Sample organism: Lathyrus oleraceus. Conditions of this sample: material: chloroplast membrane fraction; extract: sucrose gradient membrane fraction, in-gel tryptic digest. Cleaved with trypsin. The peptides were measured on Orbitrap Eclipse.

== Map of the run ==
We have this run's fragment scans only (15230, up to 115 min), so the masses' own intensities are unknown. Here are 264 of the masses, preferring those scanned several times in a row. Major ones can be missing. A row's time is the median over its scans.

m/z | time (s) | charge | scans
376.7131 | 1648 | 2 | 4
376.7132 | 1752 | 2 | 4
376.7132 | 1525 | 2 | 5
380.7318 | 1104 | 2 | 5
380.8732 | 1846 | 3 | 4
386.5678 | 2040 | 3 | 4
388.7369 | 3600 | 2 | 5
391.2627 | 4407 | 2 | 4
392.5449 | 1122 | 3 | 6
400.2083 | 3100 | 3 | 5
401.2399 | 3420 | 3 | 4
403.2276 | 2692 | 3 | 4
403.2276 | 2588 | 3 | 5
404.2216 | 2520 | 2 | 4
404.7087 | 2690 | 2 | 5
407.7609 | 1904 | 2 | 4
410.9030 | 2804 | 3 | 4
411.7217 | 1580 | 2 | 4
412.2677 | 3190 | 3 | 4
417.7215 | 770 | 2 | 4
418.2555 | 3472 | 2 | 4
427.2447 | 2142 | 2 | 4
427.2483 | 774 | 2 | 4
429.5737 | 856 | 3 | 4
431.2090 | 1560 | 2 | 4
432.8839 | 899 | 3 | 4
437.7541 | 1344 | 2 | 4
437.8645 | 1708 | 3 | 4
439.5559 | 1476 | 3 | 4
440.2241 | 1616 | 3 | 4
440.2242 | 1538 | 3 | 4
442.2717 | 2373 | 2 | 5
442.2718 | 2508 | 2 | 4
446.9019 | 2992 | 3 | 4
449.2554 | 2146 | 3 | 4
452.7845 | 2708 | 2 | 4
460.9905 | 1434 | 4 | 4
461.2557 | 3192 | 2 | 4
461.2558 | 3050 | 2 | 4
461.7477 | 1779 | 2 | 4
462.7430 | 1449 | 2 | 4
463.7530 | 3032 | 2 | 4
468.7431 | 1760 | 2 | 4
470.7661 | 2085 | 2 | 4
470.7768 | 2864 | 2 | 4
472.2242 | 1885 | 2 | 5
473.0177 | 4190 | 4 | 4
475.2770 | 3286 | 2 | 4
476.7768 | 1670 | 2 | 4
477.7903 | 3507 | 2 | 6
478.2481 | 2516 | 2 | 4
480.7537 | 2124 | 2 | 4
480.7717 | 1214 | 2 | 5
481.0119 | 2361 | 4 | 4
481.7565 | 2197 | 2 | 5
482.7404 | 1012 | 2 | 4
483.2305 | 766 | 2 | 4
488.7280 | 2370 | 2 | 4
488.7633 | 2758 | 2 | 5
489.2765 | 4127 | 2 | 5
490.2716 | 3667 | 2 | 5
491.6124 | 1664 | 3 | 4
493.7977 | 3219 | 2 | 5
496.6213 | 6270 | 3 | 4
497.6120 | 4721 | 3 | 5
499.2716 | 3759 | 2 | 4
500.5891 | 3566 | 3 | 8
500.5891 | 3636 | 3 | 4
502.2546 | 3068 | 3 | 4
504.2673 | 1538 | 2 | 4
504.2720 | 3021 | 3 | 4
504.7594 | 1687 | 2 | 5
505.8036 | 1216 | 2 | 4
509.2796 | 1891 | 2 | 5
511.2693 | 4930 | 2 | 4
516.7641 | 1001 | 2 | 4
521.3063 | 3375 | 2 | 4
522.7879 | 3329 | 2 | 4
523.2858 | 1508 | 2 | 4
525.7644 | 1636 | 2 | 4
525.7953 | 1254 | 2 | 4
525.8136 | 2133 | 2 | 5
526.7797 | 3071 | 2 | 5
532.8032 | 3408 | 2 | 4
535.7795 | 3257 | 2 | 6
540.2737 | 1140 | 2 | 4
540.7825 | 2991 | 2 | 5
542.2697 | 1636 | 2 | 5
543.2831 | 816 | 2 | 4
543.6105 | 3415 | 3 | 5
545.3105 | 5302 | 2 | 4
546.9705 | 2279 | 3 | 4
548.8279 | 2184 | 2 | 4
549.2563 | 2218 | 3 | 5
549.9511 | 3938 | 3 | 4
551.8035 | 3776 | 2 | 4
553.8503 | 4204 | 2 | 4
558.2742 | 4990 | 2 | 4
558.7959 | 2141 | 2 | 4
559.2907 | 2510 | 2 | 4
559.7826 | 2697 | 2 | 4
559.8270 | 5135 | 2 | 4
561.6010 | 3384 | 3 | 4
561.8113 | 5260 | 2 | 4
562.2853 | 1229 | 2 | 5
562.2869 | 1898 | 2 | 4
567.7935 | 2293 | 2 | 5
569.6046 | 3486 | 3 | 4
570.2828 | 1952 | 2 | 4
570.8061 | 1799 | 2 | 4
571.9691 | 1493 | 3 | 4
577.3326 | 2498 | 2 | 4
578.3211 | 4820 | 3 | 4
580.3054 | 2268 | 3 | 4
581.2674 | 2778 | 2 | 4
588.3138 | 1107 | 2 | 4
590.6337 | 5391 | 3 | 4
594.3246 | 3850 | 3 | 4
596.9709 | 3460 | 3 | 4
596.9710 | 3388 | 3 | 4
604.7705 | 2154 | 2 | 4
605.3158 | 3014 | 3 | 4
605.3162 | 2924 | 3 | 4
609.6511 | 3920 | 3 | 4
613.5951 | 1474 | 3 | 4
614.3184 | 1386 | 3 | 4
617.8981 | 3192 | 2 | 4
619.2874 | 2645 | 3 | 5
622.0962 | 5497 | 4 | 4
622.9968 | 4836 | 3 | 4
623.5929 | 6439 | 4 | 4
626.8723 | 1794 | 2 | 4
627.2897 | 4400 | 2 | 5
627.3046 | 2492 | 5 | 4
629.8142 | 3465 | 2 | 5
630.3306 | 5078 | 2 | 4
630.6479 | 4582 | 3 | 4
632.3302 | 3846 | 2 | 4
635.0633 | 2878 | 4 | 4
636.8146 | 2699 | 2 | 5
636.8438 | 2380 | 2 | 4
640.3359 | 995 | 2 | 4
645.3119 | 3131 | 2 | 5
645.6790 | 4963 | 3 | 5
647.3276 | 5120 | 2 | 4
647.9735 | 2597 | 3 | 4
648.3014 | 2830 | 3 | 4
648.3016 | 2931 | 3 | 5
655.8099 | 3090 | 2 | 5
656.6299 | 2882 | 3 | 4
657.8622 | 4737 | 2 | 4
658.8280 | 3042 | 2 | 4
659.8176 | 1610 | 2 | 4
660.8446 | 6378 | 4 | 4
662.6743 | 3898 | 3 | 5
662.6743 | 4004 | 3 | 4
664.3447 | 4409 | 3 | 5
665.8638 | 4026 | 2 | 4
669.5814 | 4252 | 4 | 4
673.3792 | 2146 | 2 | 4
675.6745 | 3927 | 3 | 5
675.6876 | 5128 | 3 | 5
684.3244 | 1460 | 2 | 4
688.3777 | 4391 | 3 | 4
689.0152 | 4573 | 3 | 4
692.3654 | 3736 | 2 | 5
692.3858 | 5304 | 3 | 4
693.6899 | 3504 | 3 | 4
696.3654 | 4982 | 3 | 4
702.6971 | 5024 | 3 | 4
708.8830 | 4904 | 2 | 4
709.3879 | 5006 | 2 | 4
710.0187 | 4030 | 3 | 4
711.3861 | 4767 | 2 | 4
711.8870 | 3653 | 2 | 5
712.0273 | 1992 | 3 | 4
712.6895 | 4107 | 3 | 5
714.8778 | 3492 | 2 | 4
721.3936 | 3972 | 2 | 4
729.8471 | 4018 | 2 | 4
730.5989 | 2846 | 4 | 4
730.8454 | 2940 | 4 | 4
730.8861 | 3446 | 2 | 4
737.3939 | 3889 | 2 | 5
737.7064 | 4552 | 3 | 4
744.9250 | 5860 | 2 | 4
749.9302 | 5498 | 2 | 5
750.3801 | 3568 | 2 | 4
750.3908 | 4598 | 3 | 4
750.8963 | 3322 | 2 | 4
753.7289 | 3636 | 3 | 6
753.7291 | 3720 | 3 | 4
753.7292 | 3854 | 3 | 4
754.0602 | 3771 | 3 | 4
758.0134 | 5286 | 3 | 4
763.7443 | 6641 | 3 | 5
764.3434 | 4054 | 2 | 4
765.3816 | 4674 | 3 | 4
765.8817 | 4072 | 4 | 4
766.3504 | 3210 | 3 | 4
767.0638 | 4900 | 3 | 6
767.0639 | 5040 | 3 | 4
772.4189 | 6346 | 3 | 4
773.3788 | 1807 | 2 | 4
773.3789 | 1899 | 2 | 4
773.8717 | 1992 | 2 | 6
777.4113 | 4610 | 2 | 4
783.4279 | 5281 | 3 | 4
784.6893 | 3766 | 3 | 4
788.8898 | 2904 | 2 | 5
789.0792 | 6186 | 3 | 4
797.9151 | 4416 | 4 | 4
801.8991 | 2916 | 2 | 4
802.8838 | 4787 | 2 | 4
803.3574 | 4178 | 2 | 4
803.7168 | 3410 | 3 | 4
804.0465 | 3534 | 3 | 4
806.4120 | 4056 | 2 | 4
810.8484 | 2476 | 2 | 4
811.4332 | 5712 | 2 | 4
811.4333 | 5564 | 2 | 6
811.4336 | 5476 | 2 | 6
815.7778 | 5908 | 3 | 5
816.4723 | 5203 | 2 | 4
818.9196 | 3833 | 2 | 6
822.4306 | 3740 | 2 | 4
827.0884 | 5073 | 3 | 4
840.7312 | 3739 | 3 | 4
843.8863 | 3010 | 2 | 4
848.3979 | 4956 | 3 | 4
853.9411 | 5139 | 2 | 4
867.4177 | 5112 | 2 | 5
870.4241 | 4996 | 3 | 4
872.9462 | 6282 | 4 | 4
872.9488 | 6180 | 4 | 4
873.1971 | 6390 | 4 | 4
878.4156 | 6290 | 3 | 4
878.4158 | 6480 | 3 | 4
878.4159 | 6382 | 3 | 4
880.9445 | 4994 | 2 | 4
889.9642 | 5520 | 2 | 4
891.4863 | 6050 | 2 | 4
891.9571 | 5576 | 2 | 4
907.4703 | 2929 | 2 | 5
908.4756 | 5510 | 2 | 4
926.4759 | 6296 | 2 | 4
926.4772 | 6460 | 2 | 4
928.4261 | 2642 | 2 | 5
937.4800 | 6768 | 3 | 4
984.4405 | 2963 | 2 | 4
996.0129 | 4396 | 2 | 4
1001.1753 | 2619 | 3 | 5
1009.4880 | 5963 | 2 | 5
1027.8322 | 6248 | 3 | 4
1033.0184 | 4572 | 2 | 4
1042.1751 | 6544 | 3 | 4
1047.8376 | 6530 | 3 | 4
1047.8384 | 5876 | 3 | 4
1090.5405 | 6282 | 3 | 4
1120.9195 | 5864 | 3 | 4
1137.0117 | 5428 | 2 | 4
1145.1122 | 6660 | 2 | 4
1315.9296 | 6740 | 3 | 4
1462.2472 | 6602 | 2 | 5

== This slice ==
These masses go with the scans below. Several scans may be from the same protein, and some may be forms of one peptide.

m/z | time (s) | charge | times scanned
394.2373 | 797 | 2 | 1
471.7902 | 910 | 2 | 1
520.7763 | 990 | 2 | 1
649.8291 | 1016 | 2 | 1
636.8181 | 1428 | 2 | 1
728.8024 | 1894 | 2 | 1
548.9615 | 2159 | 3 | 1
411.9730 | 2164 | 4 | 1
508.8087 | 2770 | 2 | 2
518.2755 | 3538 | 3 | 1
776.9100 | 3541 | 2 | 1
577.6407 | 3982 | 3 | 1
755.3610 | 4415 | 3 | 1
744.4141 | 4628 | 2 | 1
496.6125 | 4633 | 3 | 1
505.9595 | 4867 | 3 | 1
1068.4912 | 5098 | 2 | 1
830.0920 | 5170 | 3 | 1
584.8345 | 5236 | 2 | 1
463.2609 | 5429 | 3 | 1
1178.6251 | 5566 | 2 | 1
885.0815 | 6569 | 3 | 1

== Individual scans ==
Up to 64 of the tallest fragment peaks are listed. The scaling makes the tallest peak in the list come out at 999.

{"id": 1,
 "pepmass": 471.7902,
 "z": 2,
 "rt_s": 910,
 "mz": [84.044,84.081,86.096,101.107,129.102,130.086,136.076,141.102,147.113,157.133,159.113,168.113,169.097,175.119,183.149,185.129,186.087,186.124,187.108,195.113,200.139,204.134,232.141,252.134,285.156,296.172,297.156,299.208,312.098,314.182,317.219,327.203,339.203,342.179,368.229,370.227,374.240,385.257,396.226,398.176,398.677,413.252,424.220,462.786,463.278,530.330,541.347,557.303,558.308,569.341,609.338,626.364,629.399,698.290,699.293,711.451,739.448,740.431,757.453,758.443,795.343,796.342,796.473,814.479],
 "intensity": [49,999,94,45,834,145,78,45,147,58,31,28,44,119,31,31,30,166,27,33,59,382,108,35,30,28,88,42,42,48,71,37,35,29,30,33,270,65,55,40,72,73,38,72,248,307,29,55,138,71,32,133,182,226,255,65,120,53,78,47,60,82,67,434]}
Peak annotations: 84.044 Imm-Q-NH3, 84.081 Imm-K-NH3, 86.096 Imm-L/I, 101.107 a(1), 129.102 y(1)-H2O, 130.086 y(1)-NH3, 147.113 y(1), 168.113 b(2)-H2O, 169.097 b(2)-NH3, 186.087 int. GQ, 186.124 b(2), 187.108 y(2)-NH3, 204.134 y(2), 285.156 int. GQV, 296.172 b(3)-H2O, 297.156 b(3)-NH3, 299.208 y(3)-H2O, 314.182 b(3), 317.219 y(3), 327.203 int. GVGL, 342.179 int. GQVG, 370.227 b(8)++, 374.240 y(4), 385.257 a(4), 396.226 b(4)-NH3, 413.252 b(4), 462.786 parent-H2O++, 463.278 parent-NH3++, 530.330 y(6), 541.347 a(6), 569.341 b(6), 609.338 b(7)-NH3, 626.364 b(7), 629.399 y(7), 711.451 a(8), 739.448 b(8), 740.431 y(8)-NH3, 757.453 y(8), 796.473 b(9), 814.479 y(9)
Matches:
  KGQVGVGLGK, 99%

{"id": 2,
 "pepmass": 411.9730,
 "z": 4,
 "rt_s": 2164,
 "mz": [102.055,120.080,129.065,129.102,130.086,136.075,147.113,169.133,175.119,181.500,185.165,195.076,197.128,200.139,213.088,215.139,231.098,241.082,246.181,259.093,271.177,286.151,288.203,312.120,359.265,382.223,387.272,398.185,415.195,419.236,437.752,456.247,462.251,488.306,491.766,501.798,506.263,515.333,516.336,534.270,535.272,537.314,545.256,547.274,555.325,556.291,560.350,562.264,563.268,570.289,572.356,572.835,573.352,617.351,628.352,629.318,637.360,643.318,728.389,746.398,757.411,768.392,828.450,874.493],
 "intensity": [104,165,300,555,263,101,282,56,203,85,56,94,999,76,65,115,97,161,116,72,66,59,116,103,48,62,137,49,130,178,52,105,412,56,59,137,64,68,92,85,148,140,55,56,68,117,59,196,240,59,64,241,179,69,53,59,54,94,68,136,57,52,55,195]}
Peak annotations: 102.055 a(1), 129.102 y(1)-H2O, 130.086 y(1)-NH3, 147.113 y(1), 215.139 a(2), 246.181 y(2), 271.177 int. AAK, 359.265 y(3), 382.223 y(10)+++, 437.752 y(7)++, 488.306 y(4), 501.798 y(8)++, 506.263 b(9)-NH3++, 537.314 y(9)++, 570.289 b(10)-H2O++, 572.835 y(10)++, 617.351 y(5), 628.352 y(11)-H2O++, 637.360 y(11)++, 728.389 y(6)-H2O, 746.398 y(6), 874.493 y(7)
Matches:
  EIEEAAKKEEELVK, 95%
Apparently also in the isolation window: EREFPGQVLR (3+, m/z 410.89): 175.119 y(1), 286.151 b(2), 288.203 y(2), 387.272 y(3), 415.195 b(3), 515.333 y(4), 562.264 b(4), 572.356 y(5)

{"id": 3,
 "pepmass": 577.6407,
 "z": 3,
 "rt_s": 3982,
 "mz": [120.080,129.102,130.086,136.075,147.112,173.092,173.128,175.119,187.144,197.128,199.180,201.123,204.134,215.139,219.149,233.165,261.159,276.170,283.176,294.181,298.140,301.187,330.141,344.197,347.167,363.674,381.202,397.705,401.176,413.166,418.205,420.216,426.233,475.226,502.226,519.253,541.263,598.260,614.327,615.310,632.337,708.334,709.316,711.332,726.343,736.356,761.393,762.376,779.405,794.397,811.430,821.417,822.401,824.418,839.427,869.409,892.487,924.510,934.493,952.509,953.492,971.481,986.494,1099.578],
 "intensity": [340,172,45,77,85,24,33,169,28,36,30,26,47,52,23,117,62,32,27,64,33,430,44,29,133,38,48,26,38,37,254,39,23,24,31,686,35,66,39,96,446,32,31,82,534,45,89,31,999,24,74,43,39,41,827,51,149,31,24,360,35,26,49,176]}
Peak annotations: 120.080 Imm-F, 173.092 int. TA, 175.119 y(1), 187.144 int. LT-CO, 197.128 int. LT-H2O, 215.139 int. LT, 233.165 int. IF-CO, 261.159 int. IF, 298.140 int. PAE, 330.141 y(3)-NH3, 347.167 y(3), 363.674 b(7)++, 381.202 y(7)-H2O++, 401.176 y(4)-NH3, 413.166 int. PAED, 418.205 y(4), 420.216 b(8)++, 426.233 b(4), 502.226 y(5)-NH3, 519.253 y(5), 541.263 b(5), 614.327 y(6)-H2O, 615.310 y(6)-NH3, 632.337 y(6), 708.334 b(7)-H2O, 709.316 b(7)-NH3, 726.343 b(7), 761.393 y(7)-H2O, 762.376 y(7)-NH3, 779.405 y(7), 811.430 a(8), 821.417 b(8)-H2O, 822.401 b(8)-NH3, 839.427 b(8), 892.487 y(8), 924.510 a(9), 934.493 b(9)-H2O, 952.509 b(9), 1099.578 b(10)
Matches:
  KPAEDGQLIFLTAGDR, 99%

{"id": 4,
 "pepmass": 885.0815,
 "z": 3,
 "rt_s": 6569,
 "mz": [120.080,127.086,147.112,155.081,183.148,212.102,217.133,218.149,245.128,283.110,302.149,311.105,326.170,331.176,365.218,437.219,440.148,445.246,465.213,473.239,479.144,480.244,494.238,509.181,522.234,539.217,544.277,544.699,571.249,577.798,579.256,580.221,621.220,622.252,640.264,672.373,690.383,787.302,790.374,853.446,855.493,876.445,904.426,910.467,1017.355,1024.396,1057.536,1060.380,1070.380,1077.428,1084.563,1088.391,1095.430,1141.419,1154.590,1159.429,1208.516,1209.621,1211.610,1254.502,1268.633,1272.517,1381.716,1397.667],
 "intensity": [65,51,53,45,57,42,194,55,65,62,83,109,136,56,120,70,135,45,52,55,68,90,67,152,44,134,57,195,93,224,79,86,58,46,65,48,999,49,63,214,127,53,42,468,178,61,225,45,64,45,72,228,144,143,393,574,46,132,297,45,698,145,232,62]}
Peak annotations: 120.080 Imm-F, 127.086 int. GP-CO, 147.112 y(1), 155.081 int. GP, 212.102 int. GGP, 217.133 int. PF-CO, 218.149 y(2), 245.128 int. PF, 283.110 a(2), 302.149 int. GPF, 311.105 b(2), 326.170 int. PLD, 365.218 y(3), 440.148 b(3), 465.213 int. PFGY, 473.239 int. PLDF, 479.144 int. TM[Oxidation]DD, 480.244 y(4), 539.217 b(4), 544.277 int. PLDFA, 577.798 y(10)++, 622.252 b(5)-H2O, 640.264 b(5), 672.373 y(6)-H2O, 690.383 y(6), 787.302 b(6), 853.446 y(7), 910.467 y(8), 1017.355 b(8), 1024.396 b(9)-CH4SO, 1057.536 y(9), 1070.380 b(9)-H2O, 1088.391 b(9), 1095.430 b(10)-CH4SO, 1141.419 b(10)-H2O, 1154.590 y(10), 1159.429 b(10), 1208.516 b(11)-CH4SO, 1211.610 y(11), 1254.502 b(11)-H2O, 1268.633 y(12), 1272.517 b(11), 1381.716 y(13)
Matches:
  M[Oxidation]YEVTM[Oxidation]DDAAIIGGPFGYPLDFAK, 99%

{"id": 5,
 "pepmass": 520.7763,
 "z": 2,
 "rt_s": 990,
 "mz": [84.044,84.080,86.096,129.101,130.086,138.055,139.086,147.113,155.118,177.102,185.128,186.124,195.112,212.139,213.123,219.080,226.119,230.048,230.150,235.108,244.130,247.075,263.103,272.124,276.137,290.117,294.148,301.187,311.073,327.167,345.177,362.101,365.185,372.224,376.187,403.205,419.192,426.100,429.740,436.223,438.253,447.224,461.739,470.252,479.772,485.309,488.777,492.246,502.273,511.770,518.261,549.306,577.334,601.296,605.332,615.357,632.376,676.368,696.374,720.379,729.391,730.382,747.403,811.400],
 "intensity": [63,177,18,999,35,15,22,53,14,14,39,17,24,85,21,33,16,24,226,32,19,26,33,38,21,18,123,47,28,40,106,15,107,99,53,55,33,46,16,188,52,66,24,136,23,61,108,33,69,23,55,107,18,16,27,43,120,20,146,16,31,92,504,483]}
Peak annotations: 84.080 Imm-K-NH3, 86.096 Imm-L/I, 129.101 y(1)-H2O, 130.086 y(1)-NH3, 147.113 y(1), 185.128 int. IA, 212.139 b(2)-H2O, 213.123 b(2)-NH3, 219.080 int. AM[Oxidation], 230.150 b(2), 235.108 int. DF-CO, 244.130 int. KD, 263.103 int. DF, 276.137 y(2)-H2O, 290.117 int. AAM[Oxidation], 294.148 y(2), 301.187 y(3)-CH4SO, 327.167 b(3)-H2O, 345.177 b(3), 365.185 y(3), 372.224 y(4)-CH4SO, 376.187 int. DFI, 419.192 y(4)-NH3, 436.223 y(4), 438.253 y(8)-CH4SO++, 447.224 int. DFIA, 461.739 y(8)-NH3++, 470.252 y(8)++, 485.309 y(5)-CH4SO, 488.777 parent-CH4SO++, 492.246 b(4), 511.770 parent-H2O++, 549.306 y(5), 577.334 a(5), 605.332 b(5), 632.376 y(6)-CH4SO, 676.368 b(6), 696.374 y(6), 729.391 b(7)-H2O, 730.382 b(7)-NH3, 747.403 b(7), 811.400 y(7)
Matches:
  TKDFIAAM[Oxidation]K, 99%

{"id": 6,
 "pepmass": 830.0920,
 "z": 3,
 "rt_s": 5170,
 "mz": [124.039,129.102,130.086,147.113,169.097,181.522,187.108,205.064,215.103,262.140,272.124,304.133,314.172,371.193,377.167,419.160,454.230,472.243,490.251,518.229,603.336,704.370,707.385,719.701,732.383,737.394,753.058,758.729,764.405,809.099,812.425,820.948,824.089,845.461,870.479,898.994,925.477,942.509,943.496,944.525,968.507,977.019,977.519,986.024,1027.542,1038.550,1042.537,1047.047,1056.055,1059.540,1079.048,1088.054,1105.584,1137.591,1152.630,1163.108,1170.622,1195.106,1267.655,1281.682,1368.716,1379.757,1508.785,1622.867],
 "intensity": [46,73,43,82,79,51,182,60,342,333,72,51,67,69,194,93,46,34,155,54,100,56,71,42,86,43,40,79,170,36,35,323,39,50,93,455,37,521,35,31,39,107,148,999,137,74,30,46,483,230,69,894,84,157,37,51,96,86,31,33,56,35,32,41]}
Peak annotations: 129.102 y(1)-H2O, 130.086 y(1)-NH3, 147.113 y(1), 187.108 a(2), 205.064 int. GM[Oxidation], 215.103 b(2), 262.140 y(2), 272.124 int. DVG, 304.133 int. VGM[Oxidation], 314.172 b(3), 371.193 b(4), 377.167 y(3), 419.160 int. DVGM[Oxidation], 454.230 b(5)-CH4SO, 472.243 y(4)-H2O, 490.251 y(4), 518.229 b(5), 603.336 y(5), 707.385 y(12)++, 732.383 y(6), 758.729 y(21)+++, 764.405 y(13)++, 820.948 y(14)++, 824.089 parent-H2O+++, 845.461 y(7), 870.479 y(15)++, 898.994 y(16)++, 942.509 y(17)++, 944.525 y(8), 977.019 y(18)-H2O++, 977.519 y(18)-NH3++, 986.024 y(18)++, 1027.542 y(19)-CH4SO++, 1056.055 y(20)-CH4SO++, 1059.540 y(19)++, 1079.048 y(20)-H2O++, 1088.054 y(20)++, 1105.584 y(21)-CH4SO++, 1137.591 y(21)++, 1163.108 y(22)-CH4SO++, 1170.622 y(10), 1195.106 y(22)++, 1622.867 y(14)-H2O
Matches:
  VDVGM[Oxidation]SSGVLNSRPEVLEIIDDK, 99%

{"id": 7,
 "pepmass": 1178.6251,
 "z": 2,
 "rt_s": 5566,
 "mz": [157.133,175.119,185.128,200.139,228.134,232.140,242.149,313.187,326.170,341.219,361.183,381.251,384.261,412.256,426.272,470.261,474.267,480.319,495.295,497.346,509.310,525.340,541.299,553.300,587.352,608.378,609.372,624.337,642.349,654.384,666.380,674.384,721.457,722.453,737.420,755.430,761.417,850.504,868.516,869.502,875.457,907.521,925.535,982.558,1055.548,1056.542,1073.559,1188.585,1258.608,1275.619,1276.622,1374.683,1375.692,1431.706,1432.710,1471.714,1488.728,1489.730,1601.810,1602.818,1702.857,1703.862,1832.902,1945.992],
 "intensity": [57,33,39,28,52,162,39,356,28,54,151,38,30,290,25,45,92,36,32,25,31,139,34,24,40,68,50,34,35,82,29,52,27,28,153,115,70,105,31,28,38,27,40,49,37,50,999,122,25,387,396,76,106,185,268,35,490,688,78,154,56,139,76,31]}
Peak annotations: 157.133 a(2), 175.119 y(1), 185.128 b(2), 200.139 int. QV-CO, 228.134 int. QV, 232.140 y(2), 242.149 int. IQ, 313.187 b(3), 341.219 int. IQV, 361.183 y(3), 384.261 a(4), 412.256 b(4), 470.261 int. QVLE, 474.267 y(4), 497.346 a(5), 525.340 b(5), 587.352 y(5), 654.384 b(6), 674.384 y(6), 737.420 b(7)-H2O, 755.430 b(7), 761.417 y(7), 850.504 b(8)-H2O, 868.516 b(8), 875.457 y(8), 907.521 b(9)-H2O, 925.535 b(9), 982.558 b(10), 1055.548 y(10)-H2O, 1056.542 y(10)-NH3, 1073.559 y(10), 1188.585 y(11), 1275.619 y(12), 1276.622 y(12) isotope, 1374.683 y(13), 1375.692 y(13) isotope, 1431.706 y(14), 1432.710 y(14) isotope, 1471.714 y(15)-NH3, 1488.728 y(15), 1489.730 y(15) isotope, 1601.810 y(16), 1702.857 y(17)
Matches:
  AIQVLETLGGVSDPTNSSLIEGR, 99%

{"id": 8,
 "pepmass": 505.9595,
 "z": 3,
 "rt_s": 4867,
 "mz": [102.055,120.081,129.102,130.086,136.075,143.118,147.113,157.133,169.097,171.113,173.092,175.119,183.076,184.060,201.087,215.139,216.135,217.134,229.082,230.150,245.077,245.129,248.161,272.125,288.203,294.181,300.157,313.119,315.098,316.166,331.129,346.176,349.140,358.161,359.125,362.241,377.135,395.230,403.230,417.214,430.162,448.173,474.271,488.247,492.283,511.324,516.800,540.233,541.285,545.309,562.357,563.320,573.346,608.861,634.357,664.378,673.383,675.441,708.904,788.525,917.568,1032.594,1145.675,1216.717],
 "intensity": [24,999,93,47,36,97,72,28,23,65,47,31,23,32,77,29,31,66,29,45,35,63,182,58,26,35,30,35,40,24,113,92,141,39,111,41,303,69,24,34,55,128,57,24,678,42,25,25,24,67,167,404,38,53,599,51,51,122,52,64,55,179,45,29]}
Peak annotations: 102.055 Imm-E, 129.102 y(1)-H2O, 130.086 y(1)-NH3, 143.118 a(2), 147.113 y(1), 171.113 b(2), 300.157 b(3), 362.241 y(3), 516.800 y(9)++, 562.357 y(5), 573.346 y(10)++, 608.861 y(11)++, 664.378 y(12)-H2O++, 673.383 y(12)++, 675.441 y(6), 708.904 y(13)++, 788.525 y(7), 917.568 y(8), 1032.594 y(9), 1145.675 y(10), 1216.717 y(11)
Matches:
  VAEAIDELISLSKK, 99%

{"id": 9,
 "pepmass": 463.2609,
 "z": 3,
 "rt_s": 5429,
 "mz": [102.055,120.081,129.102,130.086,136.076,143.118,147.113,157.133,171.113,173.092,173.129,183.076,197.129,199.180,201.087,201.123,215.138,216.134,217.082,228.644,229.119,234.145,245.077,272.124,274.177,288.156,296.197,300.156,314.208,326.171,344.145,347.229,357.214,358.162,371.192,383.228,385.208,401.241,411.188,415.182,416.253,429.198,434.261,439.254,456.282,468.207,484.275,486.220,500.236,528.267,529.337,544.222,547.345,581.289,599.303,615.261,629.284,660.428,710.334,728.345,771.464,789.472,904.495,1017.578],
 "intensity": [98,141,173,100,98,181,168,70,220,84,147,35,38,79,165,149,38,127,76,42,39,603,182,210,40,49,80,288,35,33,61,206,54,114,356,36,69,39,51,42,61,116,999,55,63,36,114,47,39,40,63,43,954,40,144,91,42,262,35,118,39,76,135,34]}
Relative to scan 8, this peptide measures about 128.10 Da lighter. The peaks in common include scan 8's b(2), b(3) and y(1). Moved by the same mass: scan 8's y(3) to 234.145 (y(2) here), y(5) to 434.261 (y(4) here), y(6) to 547.345 (y(5) here), y(7) to 660.428 (y(6) here), y(8) to 789.472 (y(7) here).
Peak annotations: 102.055 Imm-E, 129.102 y(1)-H2O, 130.086 y(1)-NH3, 143.118 a(2), 147.113 y(1), 171.113 b(2), 173.092 int. AE-CO, 173.129 int. IS-CO, 183.076 int. AE-H2O, 201.087 int. AE, 201.123 int. IS, 216.134 y(2)-H2O, 217.082 int. DE-CO, 229.119 int. ID, 234.145 y(2), 245.077 int. DE, 272.124 int. AEA, 274.177 y(5)++, 288.156 int. SLS, 296.197 int. LIS-H2O, 300.156 b(3), 314.208 int. LIS, 347.229 y(3), 358.162 int. IDE, 371.192 b(4), 385.208 int. AEAI, 401.241 int. ISLS, 416.253 y(4)-H2O, 429.198 int. EAID, 434.261 y(4), 456.282 a(5), 484.275 b(5), 529.337 y(5)-H2O, 547.345 y(5), 581.289 b(6)-H2O, 599.303 b(6), 660.428 y(6), 710.334 b(7)-H2O, 728.345 b(7), 771.464 y(7)-H2O, 789.472 y(7), 904.495 y(8), 1017.578 y(9)
Matches:
  VAEAIDELISLSK, 99%

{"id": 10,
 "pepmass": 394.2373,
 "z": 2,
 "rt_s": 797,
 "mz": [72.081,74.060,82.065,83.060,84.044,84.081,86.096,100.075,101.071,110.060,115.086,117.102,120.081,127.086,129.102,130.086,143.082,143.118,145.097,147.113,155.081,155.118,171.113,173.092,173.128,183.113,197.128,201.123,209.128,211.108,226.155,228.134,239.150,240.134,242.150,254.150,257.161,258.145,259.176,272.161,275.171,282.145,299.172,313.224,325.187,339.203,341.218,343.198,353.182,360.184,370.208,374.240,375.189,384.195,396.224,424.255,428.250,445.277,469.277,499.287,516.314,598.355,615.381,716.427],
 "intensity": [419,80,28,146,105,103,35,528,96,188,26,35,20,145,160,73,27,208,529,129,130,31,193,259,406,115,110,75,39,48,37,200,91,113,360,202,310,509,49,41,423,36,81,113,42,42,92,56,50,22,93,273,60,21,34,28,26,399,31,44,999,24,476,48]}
Peak annotations: 72.081 Imm-V, 74.060 Imm-T, 84.044 Imm-Q-NH3, 84.081 Imm-K-NH3, 101.071 Imm-Q, 115.086 int. AA-CO, 129.102 y(1)-H2O, 130.086 y(1)-NH3, 143.082 int. AA, 143.118 int. VA-CO, 145.097 a(2), 147.113 y(1), 155.081 b(2)-H2O, 171.113 int. VA, 173.092 b(2), 173.128 int. TV-CO, 183.113 int. TV-H2O, 201.123 int. TV, 228.134 int. VQ, 242.150 int. VAA, 254.150 b(3)-H2O, 257.161 y(2)-H2O, 258.145 y(2)-NH3, 272.161 b(3), 275.171 y(2), 299.172 int. AVQ, 325.187 b(4)-H2O, 341.218 int. VAAV, 343.198 b(4), 370.208 int. AAVQ, 374.240 y(3), 396.224 b(5)-H2O, 428.250 y(4)-NH3, 445.277 y(4), 499.287 y(5)-NH3, 516.314 y(5), 598.355 y(6)-NH3, 615.381 y(6), 716.427 y(7)
Matches:
  ATVAAVQK, 99%

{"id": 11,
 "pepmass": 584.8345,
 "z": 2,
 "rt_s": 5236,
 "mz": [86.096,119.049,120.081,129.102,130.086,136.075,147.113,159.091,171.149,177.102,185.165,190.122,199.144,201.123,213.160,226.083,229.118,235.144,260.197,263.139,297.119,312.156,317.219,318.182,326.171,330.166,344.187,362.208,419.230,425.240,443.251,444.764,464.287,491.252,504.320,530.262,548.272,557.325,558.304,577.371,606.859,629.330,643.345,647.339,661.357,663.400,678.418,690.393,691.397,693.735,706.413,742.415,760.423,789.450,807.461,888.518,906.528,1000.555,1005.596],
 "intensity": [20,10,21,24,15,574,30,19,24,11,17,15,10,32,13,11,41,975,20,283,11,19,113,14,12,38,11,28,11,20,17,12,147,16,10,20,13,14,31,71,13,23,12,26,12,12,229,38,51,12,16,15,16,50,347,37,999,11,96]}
Peak annotations: 86.096 Imm-L/I, 120.081 Imm-F, 129.102 y(1)-H2O, 130.086 y(1)-NH3, 136.075 Imm-Y, 147.113 y(1), 171.149 int. VV-CO, 199.144 int. VV, 201.123 int. VE-CO, 229.118 int. VE, 235.144 a(2), 260.197 y(2), 263.139 b(2), 312.156 int. VET-H2O, 317.219 y(3), 318.182 int. LFG, 330.166 int. VET, 362.208 b(3), 419.230 int. TLFG, 443.251 int. VETL, 444.764 y(8)-H2O++, 464.287 y(4), 491.252 b(4), 577.371 y(5), 678.418 y(6), 789.450 y(7)-H2O, 807.461 y(7), 888.518 y(8)-H2O, 906.528 y(8), 1005.596 y(9)
Matches:
  YVVETLFGLK, 99%

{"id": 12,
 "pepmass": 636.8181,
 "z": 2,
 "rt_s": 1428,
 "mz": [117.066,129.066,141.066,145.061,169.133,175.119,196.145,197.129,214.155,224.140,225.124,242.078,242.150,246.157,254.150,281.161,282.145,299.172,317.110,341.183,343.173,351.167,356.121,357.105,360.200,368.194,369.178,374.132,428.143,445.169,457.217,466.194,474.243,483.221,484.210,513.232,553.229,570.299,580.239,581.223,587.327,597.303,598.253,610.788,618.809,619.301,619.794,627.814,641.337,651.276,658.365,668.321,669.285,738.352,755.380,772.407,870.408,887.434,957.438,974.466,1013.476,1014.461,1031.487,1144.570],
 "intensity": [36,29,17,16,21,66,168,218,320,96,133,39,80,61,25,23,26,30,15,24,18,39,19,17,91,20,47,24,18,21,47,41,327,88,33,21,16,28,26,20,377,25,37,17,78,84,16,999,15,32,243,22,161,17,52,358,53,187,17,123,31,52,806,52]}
Peak annotations: 117.066 int. GS-CO, 145.061 int. GS, 175.119 y(1), 214.155 a(2), 224.140 b(2)-H2O, 225.124 b(2)-NH3, 242.150 b(2), 246.157 y(2), 281.161 b(3)-H2O, 282.145 b(3)-NH3, 299.172 b(3), 317.110 int. SDN, 343.173 y(3)-NH3, 360.200 y(3), 368.194 b(4)-H2O, 369.178 b(4)-NH3, 374.132 int. GSDN, 457.217 y(4)-NH3, 474.243 y(4), 483.221 b(5)-H2O, 484.210 b(5)-NH3, 570.299 y(5)-NH3, 587.327 y(5), 598.253 b(6)-NH3, 627.814 parent-H2O++, 641.337 y(6)-NH3, 658.365 y(6), 669.285 b(7)-NH3, 755.380 y(7)-NH3, 772.407 y(7), 870.408 y(8)-NH3, 887.434 y(8), 957.438 y(9)-NH3, 974.466 y(9), 1013.476 y(10)-H2O, 1014.461 y(10)-NH3, 1031.487 y(10), 1144.570 y(11)
Matches:
  QLGSDNALNNAR, 99%

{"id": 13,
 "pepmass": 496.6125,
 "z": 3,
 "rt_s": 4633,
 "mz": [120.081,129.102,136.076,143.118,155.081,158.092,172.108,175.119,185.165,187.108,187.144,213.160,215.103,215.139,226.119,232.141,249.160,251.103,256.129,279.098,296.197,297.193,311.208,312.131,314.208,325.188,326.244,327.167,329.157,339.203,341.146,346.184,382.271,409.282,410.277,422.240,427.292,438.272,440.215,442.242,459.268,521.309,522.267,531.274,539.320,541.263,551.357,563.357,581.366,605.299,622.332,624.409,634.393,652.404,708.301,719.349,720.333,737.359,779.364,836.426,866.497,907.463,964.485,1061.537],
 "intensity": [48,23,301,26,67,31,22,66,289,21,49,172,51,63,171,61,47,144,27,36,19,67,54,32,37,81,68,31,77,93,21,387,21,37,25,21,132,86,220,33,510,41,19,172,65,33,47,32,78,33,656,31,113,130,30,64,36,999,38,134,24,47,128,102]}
Peak annotations: 136.076 Imm-Y, 155.081 int. PG, 158.092 y(1)-NH3, 175.119 y(1), 185.165 a(2), 187.108 int. VD-CO, 187.144 int. LT-CO, 213.160 b(2), 215.103 int. VD, 215.139 int. LT, 226.119 int. PGA, 232.141 y(2), 251.103 int. DY-CO, 256.129 int. TPG, 279.098 int. DY, 296.197 int. VLT-H2O, 314.208 int. VLT, 325.188 int. PGAV, 326.244 b(3), 327.167 int. TPGA, 329.157 y(3)-NH3, 346.184 y(3), 409.282 b(4)-H2O, 427.292 b(4), 440.215 int. PGAVD, 442.242 y(4)-NH3, 459.268 y(4), 522.267 y(10)-H2O++, 531.274 y(10)++, 563.357 b(6)-H2O, 581.366 b(6), 605.299 y(5)-NH3, 622.332 y(5), 624.409 a(7), 634.393 b(7)-H2O, 652.404 b(7), 719.349 y(6)-H2O, 720.333 y(6)-NH3, 737.359 y(6), 836.426 y(7), 866.497 b(9), 907.463 y(8), 964.485 y(9), 1061.537 y(10)
Matches:
  IVLTPGAVDYLNGR, 99%

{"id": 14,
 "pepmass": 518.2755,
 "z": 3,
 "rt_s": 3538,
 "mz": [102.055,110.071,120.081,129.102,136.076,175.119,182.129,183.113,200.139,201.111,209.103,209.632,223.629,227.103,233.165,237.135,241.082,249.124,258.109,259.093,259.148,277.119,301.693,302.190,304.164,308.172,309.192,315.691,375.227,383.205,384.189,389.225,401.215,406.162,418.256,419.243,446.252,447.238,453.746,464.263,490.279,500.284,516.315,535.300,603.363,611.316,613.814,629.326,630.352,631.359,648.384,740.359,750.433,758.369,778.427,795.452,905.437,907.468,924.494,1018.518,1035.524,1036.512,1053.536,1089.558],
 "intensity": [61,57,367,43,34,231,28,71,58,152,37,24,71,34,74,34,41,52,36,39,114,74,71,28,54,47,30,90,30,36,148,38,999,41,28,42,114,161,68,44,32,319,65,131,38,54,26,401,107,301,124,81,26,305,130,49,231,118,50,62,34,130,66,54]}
Peak annotations: 102.055 Imm-E, 110.071 Imm-H, 120.081 Imm-F, 175.119 y(1), 200.139 a(2), 201.111 y(3)++, 209.103 int. HA, 223.629 b(4)-H2O++, 227.103 int. PE, 237.135 int. VH, 241.082 int. EE-H2O, 249.124 int. FE-CO, 259.093 int. EE, 259.148 b(5)-H2O++, 277.119 int. FE, 304.164 y(2), 308.172 int. VHA, 309.192 b(3)-H2O, 315.691 b(6)-H2O++, 383.205 y(3)-H2O, 384.189 y(3)-NH3, 389.225 b(7)-H2O++, 401.215 y(3), 406.162 int. FEE, 446.252 b(4)-H2O, 447.238 b(4)-NH3, 453.746 b(8)-H2O++, 464.263 b(4), 500.284 y(4), 535.300 b(5), 611.316 y(5)-H2O, 613.814 y(10)++, 629.326 y(5), 631.359 b(6)-NH3, 648.384 b(6), 740.359 y(6)-H2O, 758.369 y(6), 778.427 b(7)-NH3, 795.452 b(7), 905.437 y(7), 907.468 b(8)-NH3, 924.494 b(8), 1018.518 y(8), 1035.524 b(9)-H2O, 1036.512 b(9)-NH3, 1053.536 b(9), 1089.558 y(9)
Matches:
  QVVHALFEEVPER, 99%

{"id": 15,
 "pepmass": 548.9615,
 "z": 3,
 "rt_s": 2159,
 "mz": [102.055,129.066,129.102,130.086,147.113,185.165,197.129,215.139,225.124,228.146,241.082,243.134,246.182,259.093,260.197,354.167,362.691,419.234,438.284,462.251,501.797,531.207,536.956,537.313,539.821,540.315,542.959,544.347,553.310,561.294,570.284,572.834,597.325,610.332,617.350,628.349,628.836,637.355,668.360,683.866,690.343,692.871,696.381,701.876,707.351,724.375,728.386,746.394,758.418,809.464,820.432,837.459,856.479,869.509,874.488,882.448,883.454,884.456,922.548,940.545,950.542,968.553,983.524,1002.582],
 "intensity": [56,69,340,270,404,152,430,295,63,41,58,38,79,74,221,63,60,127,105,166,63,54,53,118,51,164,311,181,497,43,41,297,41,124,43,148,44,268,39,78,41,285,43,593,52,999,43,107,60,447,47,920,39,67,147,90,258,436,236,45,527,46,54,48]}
Same neutral mass as scan 2, at another charge and at about the same time. The peaks in common include scan 2's y(2), y(5), y(6), y(7), y(8)++, y(9)++, y(10)++ and y(11)++.
Peak annotations: 102.055 a(1), 129.102 y(1)-H2O, 130.086 y(1)-NH3, 147.113 y(1), 215.139 a(2), 225.124 b(2)-H2O, 243.134 b(2), 246.182 y(2), 354.167 b(3)-H2O, 501.797 y(8)++, 537.313 y(9)++, 542.959 parent-H2O+++, 570.284 b(10)-H2O++, 572.834 y(10)++, 617.350 y(5), 628.349 y(11)-H2O++, 628.836 y(11)-NH3++, 637.355 y(11)++, 692.871 y(12)-H2O++, 701.876 y(12)++, 728.386 y(6)-H2O, 746.394 y(6), 758.418 y(13)++, 856.479 y(7)-H2O, 874.488 y(7), 1002.582 y(8)
Matches:
  EIEEAAKKEEELVK, 99%
Apparently also in the isolation window: RAPIDGNLLK (2+, m/z 548.83): 228.146 b(2), 260.197 y(2), 438.284 b(4), 544.347 y(5), 553.310 b(5), 610.332 b(6), 724.375 b(7), 837.459 b(8), 869.509 y(8), 940.545 y(9), 950.542 b(9)

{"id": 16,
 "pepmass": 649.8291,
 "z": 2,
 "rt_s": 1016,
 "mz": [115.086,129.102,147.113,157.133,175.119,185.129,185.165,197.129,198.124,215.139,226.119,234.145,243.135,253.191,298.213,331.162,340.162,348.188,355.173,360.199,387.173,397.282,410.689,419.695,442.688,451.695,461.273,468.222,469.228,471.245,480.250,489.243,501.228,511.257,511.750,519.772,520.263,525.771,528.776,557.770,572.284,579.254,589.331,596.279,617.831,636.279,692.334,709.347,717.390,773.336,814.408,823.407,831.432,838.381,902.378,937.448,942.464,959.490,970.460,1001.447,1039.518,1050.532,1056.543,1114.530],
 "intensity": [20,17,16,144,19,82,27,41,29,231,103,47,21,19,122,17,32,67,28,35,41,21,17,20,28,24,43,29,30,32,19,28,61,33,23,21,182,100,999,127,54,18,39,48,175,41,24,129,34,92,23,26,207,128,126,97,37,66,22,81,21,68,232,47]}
Peak annotations: 157.133 a(2), 175.119 y(1), 185.129 b(2), 298.213 b(3), 355.173 y(6)-CH4SO++, 360.199 y(3), 387.173 y(6)++, 397.282 b(4), 419.695 y(7)-CH4SO++, 442.688 y(7)-H2O++, 451.695 y(7)++, 469.228 y(8)-CH4SO++, 489.243 y(4), 501.228 y(8)++, 525.771 y(9)-CH4SO++, 557.770 y(9)++, 572.284 y(5)-CH4SO, 617.831 parent-CH4SO++, 636.279 y(5), 773.336 y(6), 838.381 y(7)-CH4SO, 902.378 y(7), 937.448 y(8)-CH4SO, 1001.447 y(8), 1050.532 y(9)-CH4SO, 1114.530 y(9)
Matches:
  AILVEHM[Oxidation]EGQR, 99%

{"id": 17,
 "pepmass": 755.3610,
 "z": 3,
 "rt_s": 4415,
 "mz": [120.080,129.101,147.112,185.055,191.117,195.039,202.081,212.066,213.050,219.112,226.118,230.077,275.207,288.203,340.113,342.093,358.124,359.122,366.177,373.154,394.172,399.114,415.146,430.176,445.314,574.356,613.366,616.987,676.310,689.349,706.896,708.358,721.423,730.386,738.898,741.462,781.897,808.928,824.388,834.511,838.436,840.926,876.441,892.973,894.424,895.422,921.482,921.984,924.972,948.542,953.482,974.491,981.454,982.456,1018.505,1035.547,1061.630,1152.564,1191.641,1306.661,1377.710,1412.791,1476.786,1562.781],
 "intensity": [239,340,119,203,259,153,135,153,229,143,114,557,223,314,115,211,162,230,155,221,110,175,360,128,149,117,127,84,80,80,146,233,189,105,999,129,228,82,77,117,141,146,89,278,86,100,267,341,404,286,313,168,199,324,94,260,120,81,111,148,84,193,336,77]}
Peak annotations: 120.080 Imm-F, 129.101 y(1)-H2O, 147.112 y(1), 202.081 a(2), 212.066 b(2)-H2O, 213.050 b(2)-NH3, 226.118 int. GPA, 230.077 b(2), 275.207 y(2), 342.093 b(3)-NH3, 359.122 b(3), 373.154 int. PAGM[Oxidation], 399.114 b(4)-NH3, 445.314 y(4), 574.356 y(5), 706.896 y(13)-CH4SO++, 721.423 y(6), 730.386 y(13)-NH3++, 738.898 y(13)++, 808.928 y(15)-CH4SO++, 834.511 y(7), 840.926 y(15)++, 876.441 y(16)++, 892.973 y(17)-CH4SO++, 921.482 y(18)-CH4SO++, 921.984 y(18)-CH4SO++ isotope, 924.972 y(17)++, 948.542 y(8), 953.482 y(18)++, 1061.630 y(9), 1191.641 y(10)-NH3, 1412.791 y(13)-CH4SO, 1476.786 y(13)
Matches:
  DNEGPAGM[Oxidation]PGNM[Oxidation]LNLFEAVKK, 99%

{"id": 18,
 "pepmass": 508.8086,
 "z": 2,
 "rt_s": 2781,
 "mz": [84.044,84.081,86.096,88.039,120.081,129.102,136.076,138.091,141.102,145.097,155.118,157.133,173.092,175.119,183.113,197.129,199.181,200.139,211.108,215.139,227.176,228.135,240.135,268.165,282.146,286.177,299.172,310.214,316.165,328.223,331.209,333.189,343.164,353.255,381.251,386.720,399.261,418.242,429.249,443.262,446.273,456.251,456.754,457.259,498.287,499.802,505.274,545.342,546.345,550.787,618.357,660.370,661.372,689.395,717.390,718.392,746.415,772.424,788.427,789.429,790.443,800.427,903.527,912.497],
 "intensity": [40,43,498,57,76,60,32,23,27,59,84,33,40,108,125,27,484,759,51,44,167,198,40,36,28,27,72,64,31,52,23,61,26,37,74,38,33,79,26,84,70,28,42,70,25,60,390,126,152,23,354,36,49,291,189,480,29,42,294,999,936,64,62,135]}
Peak annotations: 86.096 Imm-L/I, 145.097 int. TA-CO, 173.092 int. TA, 175.119 y(1), 197.129 int. LT-H2O, 199.181 a(2), 215.139 int. LT, 227.176 b(2), 268.165 int. LTA-H2O, 286.177 int. LTA, 310.214 b(3)-H2O, 328.223 b(3), 331.209 y(3), 381.251 b(4)-H2O, 386.720 y(8)-H2O++, 399.261 b(4), 418.242 y(4), 443.262 y(9)-H2O++, 499.802 parent-H2O++, 505.274 y(5), 618.357 y(6), 689.395 y(7), 790.443 y(8), 903.527 y(9)
Matches:
  LLTAISSGVR, 99%
Apparently also in the isolation window: NLAGDVIGTR (2+, m/z 508.28): 228.135 b(2), 299.172 b(3), 333.189 y(3), 446.273 y(4), 545.342 y(5), 660.370 y(6), 717.390 y(7), 788.427 y(8)

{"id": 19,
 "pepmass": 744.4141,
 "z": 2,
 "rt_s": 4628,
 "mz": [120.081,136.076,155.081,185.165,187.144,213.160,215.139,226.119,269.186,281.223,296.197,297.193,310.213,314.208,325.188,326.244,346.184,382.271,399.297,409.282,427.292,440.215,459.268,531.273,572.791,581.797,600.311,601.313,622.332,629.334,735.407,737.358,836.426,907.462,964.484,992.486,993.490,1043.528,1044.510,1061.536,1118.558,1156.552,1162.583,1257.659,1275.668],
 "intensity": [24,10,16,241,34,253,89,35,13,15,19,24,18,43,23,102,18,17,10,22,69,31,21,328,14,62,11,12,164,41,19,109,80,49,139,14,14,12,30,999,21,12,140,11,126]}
The same neutral mass as scan 13, in a different charge state and at about the same time. The peaks in common include scan 13's y(4), y(5), y(6), y(7), y(8), y(9), y(10) and y(10)++.
Peak annotations: 136.076 Imm-Y, 155.081 int. PG, 185.165 a(2), 187.144 int. LT-CO, 213.160 b(2), 215.139 int. LT, 226.119 int. PGA, 296.197 int. VLT-H2O, 314.208 int. VLT, 325.188 int. PGAV, 326.244 b(3), 346.184 y(3), 399.297 a(4), 409.282 b(4)-H2O, 427.292 b(4), 440.215 int. PGAVD, 459.268 y(4), 531.273 y(10)++, 572.791 y(11)-H2O++, 581.797 y(11)++, 622.332 y(5), 629.334 y(12)-H2O++, 735.407 parent-H2O++, 737.358 y(6), 836.426 y(7), 907.462 y(8), 964.484 y(9), 1043.528 y(10)-H2O, 1044.510 y(10)-NH3, 1061.536 y(10), 1162.583 y(11), 1257.659 y(12)-H2O, 1275.668 y(12)
Matches:
  IVLTPGAVDYLNGR, 99%

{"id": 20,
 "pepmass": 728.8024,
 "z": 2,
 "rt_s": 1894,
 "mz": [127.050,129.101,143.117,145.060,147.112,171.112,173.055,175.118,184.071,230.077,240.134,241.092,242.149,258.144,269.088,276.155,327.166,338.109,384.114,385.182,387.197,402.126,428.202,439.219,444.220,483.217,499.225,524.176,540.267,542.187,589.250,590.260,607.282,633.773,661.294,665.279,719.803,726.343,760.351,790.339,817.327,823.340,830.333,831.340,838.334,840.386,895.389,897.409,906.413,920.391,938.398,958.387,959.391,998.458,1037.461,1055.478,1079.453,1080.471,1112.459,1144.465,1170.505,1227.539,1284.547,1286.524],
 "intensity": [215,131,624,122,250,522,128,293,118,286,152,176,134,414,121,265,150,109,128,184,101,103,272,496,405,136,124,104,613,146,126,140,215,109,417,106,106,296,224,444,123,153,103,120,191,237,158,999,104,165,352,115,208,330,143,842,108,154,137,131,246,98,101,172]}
Peak annotations: 129.101 y(1)-H2O, 145.060 a(2), 147.112 y(1), 173.055 b(2), 230.077 b(3), 258.144 y(2)-H2O, 269.088 b(4)-H2O, 276.155 y(2), 384.114 b(5)-H2O, 402.126 b(5), 439.219 y(3), 540.267 y(4), 542.187 b(7)-H2O, 633.773 y(12)-H2O++, 719.803 parent-H2O++, 726.343 y(5), 840.386 y(6), 897.409 y(7), 998.458 y(8), 1037.461 y(9)-H2O, 1055.478 y(9), 1170.505 y(10), 1284.547 y(12)
Matches:
  GDGGDGTGNWTYEK, 99%

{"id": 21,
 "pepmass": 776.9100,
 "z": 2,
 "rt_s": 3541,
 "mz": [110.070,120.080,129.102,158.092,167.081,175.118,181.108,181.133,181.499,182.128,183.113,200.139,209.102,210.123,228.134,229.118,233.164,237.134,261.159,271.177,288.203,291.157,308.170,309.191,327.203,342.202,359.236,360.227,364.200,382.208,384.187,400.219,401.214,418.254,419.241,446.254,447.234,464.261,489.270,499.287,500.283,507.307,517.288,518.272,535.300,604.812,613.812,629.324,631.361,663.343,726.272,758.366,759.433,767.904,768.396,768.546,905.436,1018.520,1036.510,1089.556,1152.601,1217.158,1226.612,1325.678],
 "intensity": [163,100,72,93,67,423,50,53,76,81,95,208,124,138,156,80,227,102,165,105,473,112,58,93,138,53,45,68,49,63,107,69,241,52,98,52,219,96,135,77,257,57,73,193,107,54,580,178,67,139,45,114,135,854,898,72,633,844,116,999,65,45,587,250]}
The same neutral mass as scan 14, in a different charge state and at about the same time. Recurring here: that scan's y(3), y(4), y(5), y(6), y(7), y(8), y(9) and y(10)++.
Peak annotations: 110.070 Imm-H, 120.080 Imm-F, 158.092 y(1)-NH3, 175.118 y(1), 181.108 int. HA-CO, 200.139 a(2), 209.102 int. HA, 210.123 b(2)-H2O, 228.134 b(2), 229.118 int. EV, 233.164 int. LF-CO, 237.134 int. VH, 261.159 int. LF, 308.170 int. VHA, 309.191 b(3)-H2O, 327.203 b(3), 384.187 y(3)-NH3, 401.214 y(3), 446.254 b(4)-H2O, 447.234 b(4)-NH3, 464.261 b(4), 500.283 y(4), 507.307 a(5), 517.288 b(5)-H2O, 518.272 b(5)-NH3, 535.300 b(5), 604.812 y(10)-H2O++, 613.812 y(10)++, 629.324 y(5), 631.361 b(6)-NH3, 663.343 y(11)++, 758.366 y(6), 767.904 parent-H2O++, 768.396 parent-NH3++, 905.436 y(7), 1018.520 y(8), 1036.510 b(9)-NH3, 1089.556 y(9), 1152.601 b(10), 1226.612 y(10), 1325.678 y(11)
Matches:
  QVVHALFEEVPER, 99%

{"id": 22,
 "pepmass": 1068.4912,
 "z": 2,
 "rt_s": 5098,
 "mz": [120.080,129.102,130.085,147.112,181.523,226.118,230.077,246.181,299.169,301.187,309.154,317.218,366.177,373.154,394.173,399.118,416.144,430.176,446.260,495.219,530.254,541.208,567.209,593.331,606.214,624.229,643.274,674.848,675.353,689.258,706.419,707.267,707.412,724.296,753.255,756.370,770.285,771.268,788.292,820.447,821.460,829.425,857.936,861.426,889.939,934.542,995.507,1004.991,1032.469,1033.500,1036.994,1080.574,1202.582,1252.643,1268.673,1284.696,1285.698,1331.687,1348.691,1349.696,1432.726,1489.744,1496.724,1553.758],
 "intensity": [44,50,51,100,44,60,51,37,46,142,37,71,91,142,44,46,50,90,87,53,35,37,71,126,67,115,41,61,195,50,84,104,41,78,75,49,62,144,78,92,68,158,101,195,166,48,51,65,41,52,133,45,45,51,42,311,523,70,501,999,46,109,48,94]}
Against scan 17, this peptide measures about 128.09 Da lighter. The peaks in common include that scan's b(2) and y(1). Moved by the same mass: scan 17's y(4) to 317.218 (y(3) here), y(5) to 446.260 (y(4) here), y(6) to 593.331 (y(5) here), y(7) to 706.419 (y(6) here), y(8) to 820.447 (y(7) here).
Peak annotations: 120.080 Imm-F, 129.102 y(1)-H2O, 130.085 y(1)-NH3, 147.112 y(1), 226.118 int. GPA, 230.077 b(2), 246.181 y(2), 317.218 y(3), 373.154 int. PAGM[Oxidation], 399.118 b(4)-NH3, 416.144 b(4), 446.260 y(4), 567.209 b(6)-NH3, 593.331 y(5), 624.229 b(7)-NH3, 674.848 y(12)++, 706.419 y(6), 770.285 b(8)-H2O, 771.268 b(8)-NH3, 788.292 b(8), 820.447 y(7), 1080.574 y(9), 1284.696 y(12)-CH4SO, 1348.691 y(12)
Matches:
  DNEGPAGM[Oxidation]PGNM[Oxidation]LNLFEAVK, 99%

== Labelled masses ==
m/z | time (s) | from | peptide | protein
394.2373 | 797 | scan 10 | ATVAAVQK | Small ribosomal subunit protein uS5c (A0A9D4ZVY5)
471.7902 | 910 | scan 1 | KGQVGVGLGK | Small ribosomal subunit protein uS5c (A0A9D4ZVY5)
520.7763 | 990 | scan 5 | TKDFIAAM[Oxidation]K | Large ribosomal subunit protein uL4c (A0A9D4XMU7)
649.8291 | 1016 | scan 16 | AILVEHM[Oxidation]EGQR | Photosynthetic NDH subunit of subcomplex B 4, chloroplastic (A0A9D5AFW4)
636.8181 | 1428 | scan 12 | QLGSDNALNNAR | Small ribosomal subunit protein uS5c (A0A9D4ZVY5)
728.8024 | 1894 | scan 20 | GDGGDGTGNWTYEK | Photosynthetic NDH subunit of subcomplex B 4, chloroplastic (A0A9D5AFW4)
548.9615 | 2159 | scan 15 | EIEEAAKKEEELVK | Photosynthetic NDH subunit of subcomplex B 4, chloroplastic (A0A9D5AFW4)
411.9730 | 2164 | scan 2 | EIEEAAKKEEELVK | Photosynthetic NDH subunit of subcomplex B 4, chloroplastic (A0A9D5AFW4)
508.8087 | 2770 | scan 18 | LLTAISSGVR | Plastid-lipid-associated protein 12 (A0A9D5A8M4)
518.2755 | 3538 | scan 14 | QVVHALFEEVPER | Large ribosomal subunit protein bL17c (A0A9D5AH55)
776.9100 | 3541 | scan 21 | QVVHALFEEVPER | Large ribosomal subunit protein bL17c (A0A9D5AH55)
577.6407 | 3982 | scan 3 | KPAEDGQLIFLTAGDR | Glyoxylate/succinic semialdehyde reductase 2 (A0A9D4X7U7)
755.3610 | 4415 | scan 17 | DNEGPAGM[Oxidation]PGNM[Oxidation]LNLFEAVKK | Nucleoid-associated protein (A0A9D4X9R7)
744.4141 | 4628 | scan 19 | IVLTPGAVDYLNGR | Large ribosomal subunit protein uL4c (A0A9D4XMU7)
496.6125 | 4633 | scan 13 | IVLTPGAVDYLNGR | Large ribosomal subunit protein uL4c (A0A9D4XMU7)
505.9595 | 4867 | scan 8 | VAEAIDELISLSKK | Plastid-lipid-associated protein 12 (A0A9D5A8M4)
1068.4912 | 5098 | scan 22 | DNEGPAGM[Oxidation]PGNM[Oxidation]LNLFEAVK | Nucleoid-associated protein (A0A9D4X9R7)
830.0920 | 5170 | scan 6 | VDVGM[Oxidation]SSGVLNSRPEVLEIIDDK | Glycosylated integral ER membrane protein (A0A9D5B5S7)
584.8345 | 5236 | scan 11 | YVVETLFGLK | Plastid-lipid-associated protein 12 (A0A9D5A8M4)
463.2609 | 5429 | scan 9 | VAEAIDELISLSK | Plastid-lipid-associated protein 12 (A0A9D5A8M4)
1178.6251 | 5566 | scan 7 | AIQVLETLGGVSDPTNSSLIEGR | Plastid-lipid-associated protein 12 (A0A9D5A8M4)
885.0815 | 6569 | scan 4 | M[Oxidation]YEVTM[Oxidation]DDAAIIGGPFGYPLDFAK | Plastid-lipid-associated protein 12 (A0A9D5A8M4)

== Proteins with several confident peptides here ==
- Scans 1, 10 and 12: 3 peptides of Small ribosomal subunit protein uS5c (KIW84_072995, A0A9D4ZVY5). These scans cover residues 190-199 and 275-294 of its 314 residues.
- Scans 2, 15, 16 and 20: 3 peptides of Photosynthetic NDH subunit of subcomplex B 4, chloroplastic (KIW84_055528, A0A9D5AFW4). These scans cover residues 72-82, 131-144 and 174-187 of its 187 residues.
- Scans 4, 7, 8, 9, 11 and 18: 6 peptides of Plastid-lipid-associated protein 12 (KIW84_066462, A0A9D5A8M4). These scans cover residues 74-96, 232-255, 303-312 and 326-349 of its 382 residues.
- Scans 5, 13 and 19: 2 peptides of Large ribosomal subunit protein uL4c (KIW84_046333, A0A9D4XMU7). These scans cover residues 190-198 and 248-261 of its 313 residues.
- Scans 17 and 22: 2 peptides of Nucleoid-associated protein (KIW84_040272, A0A9D4X9R7). These scans cover residues 68-88 of its 186 residues.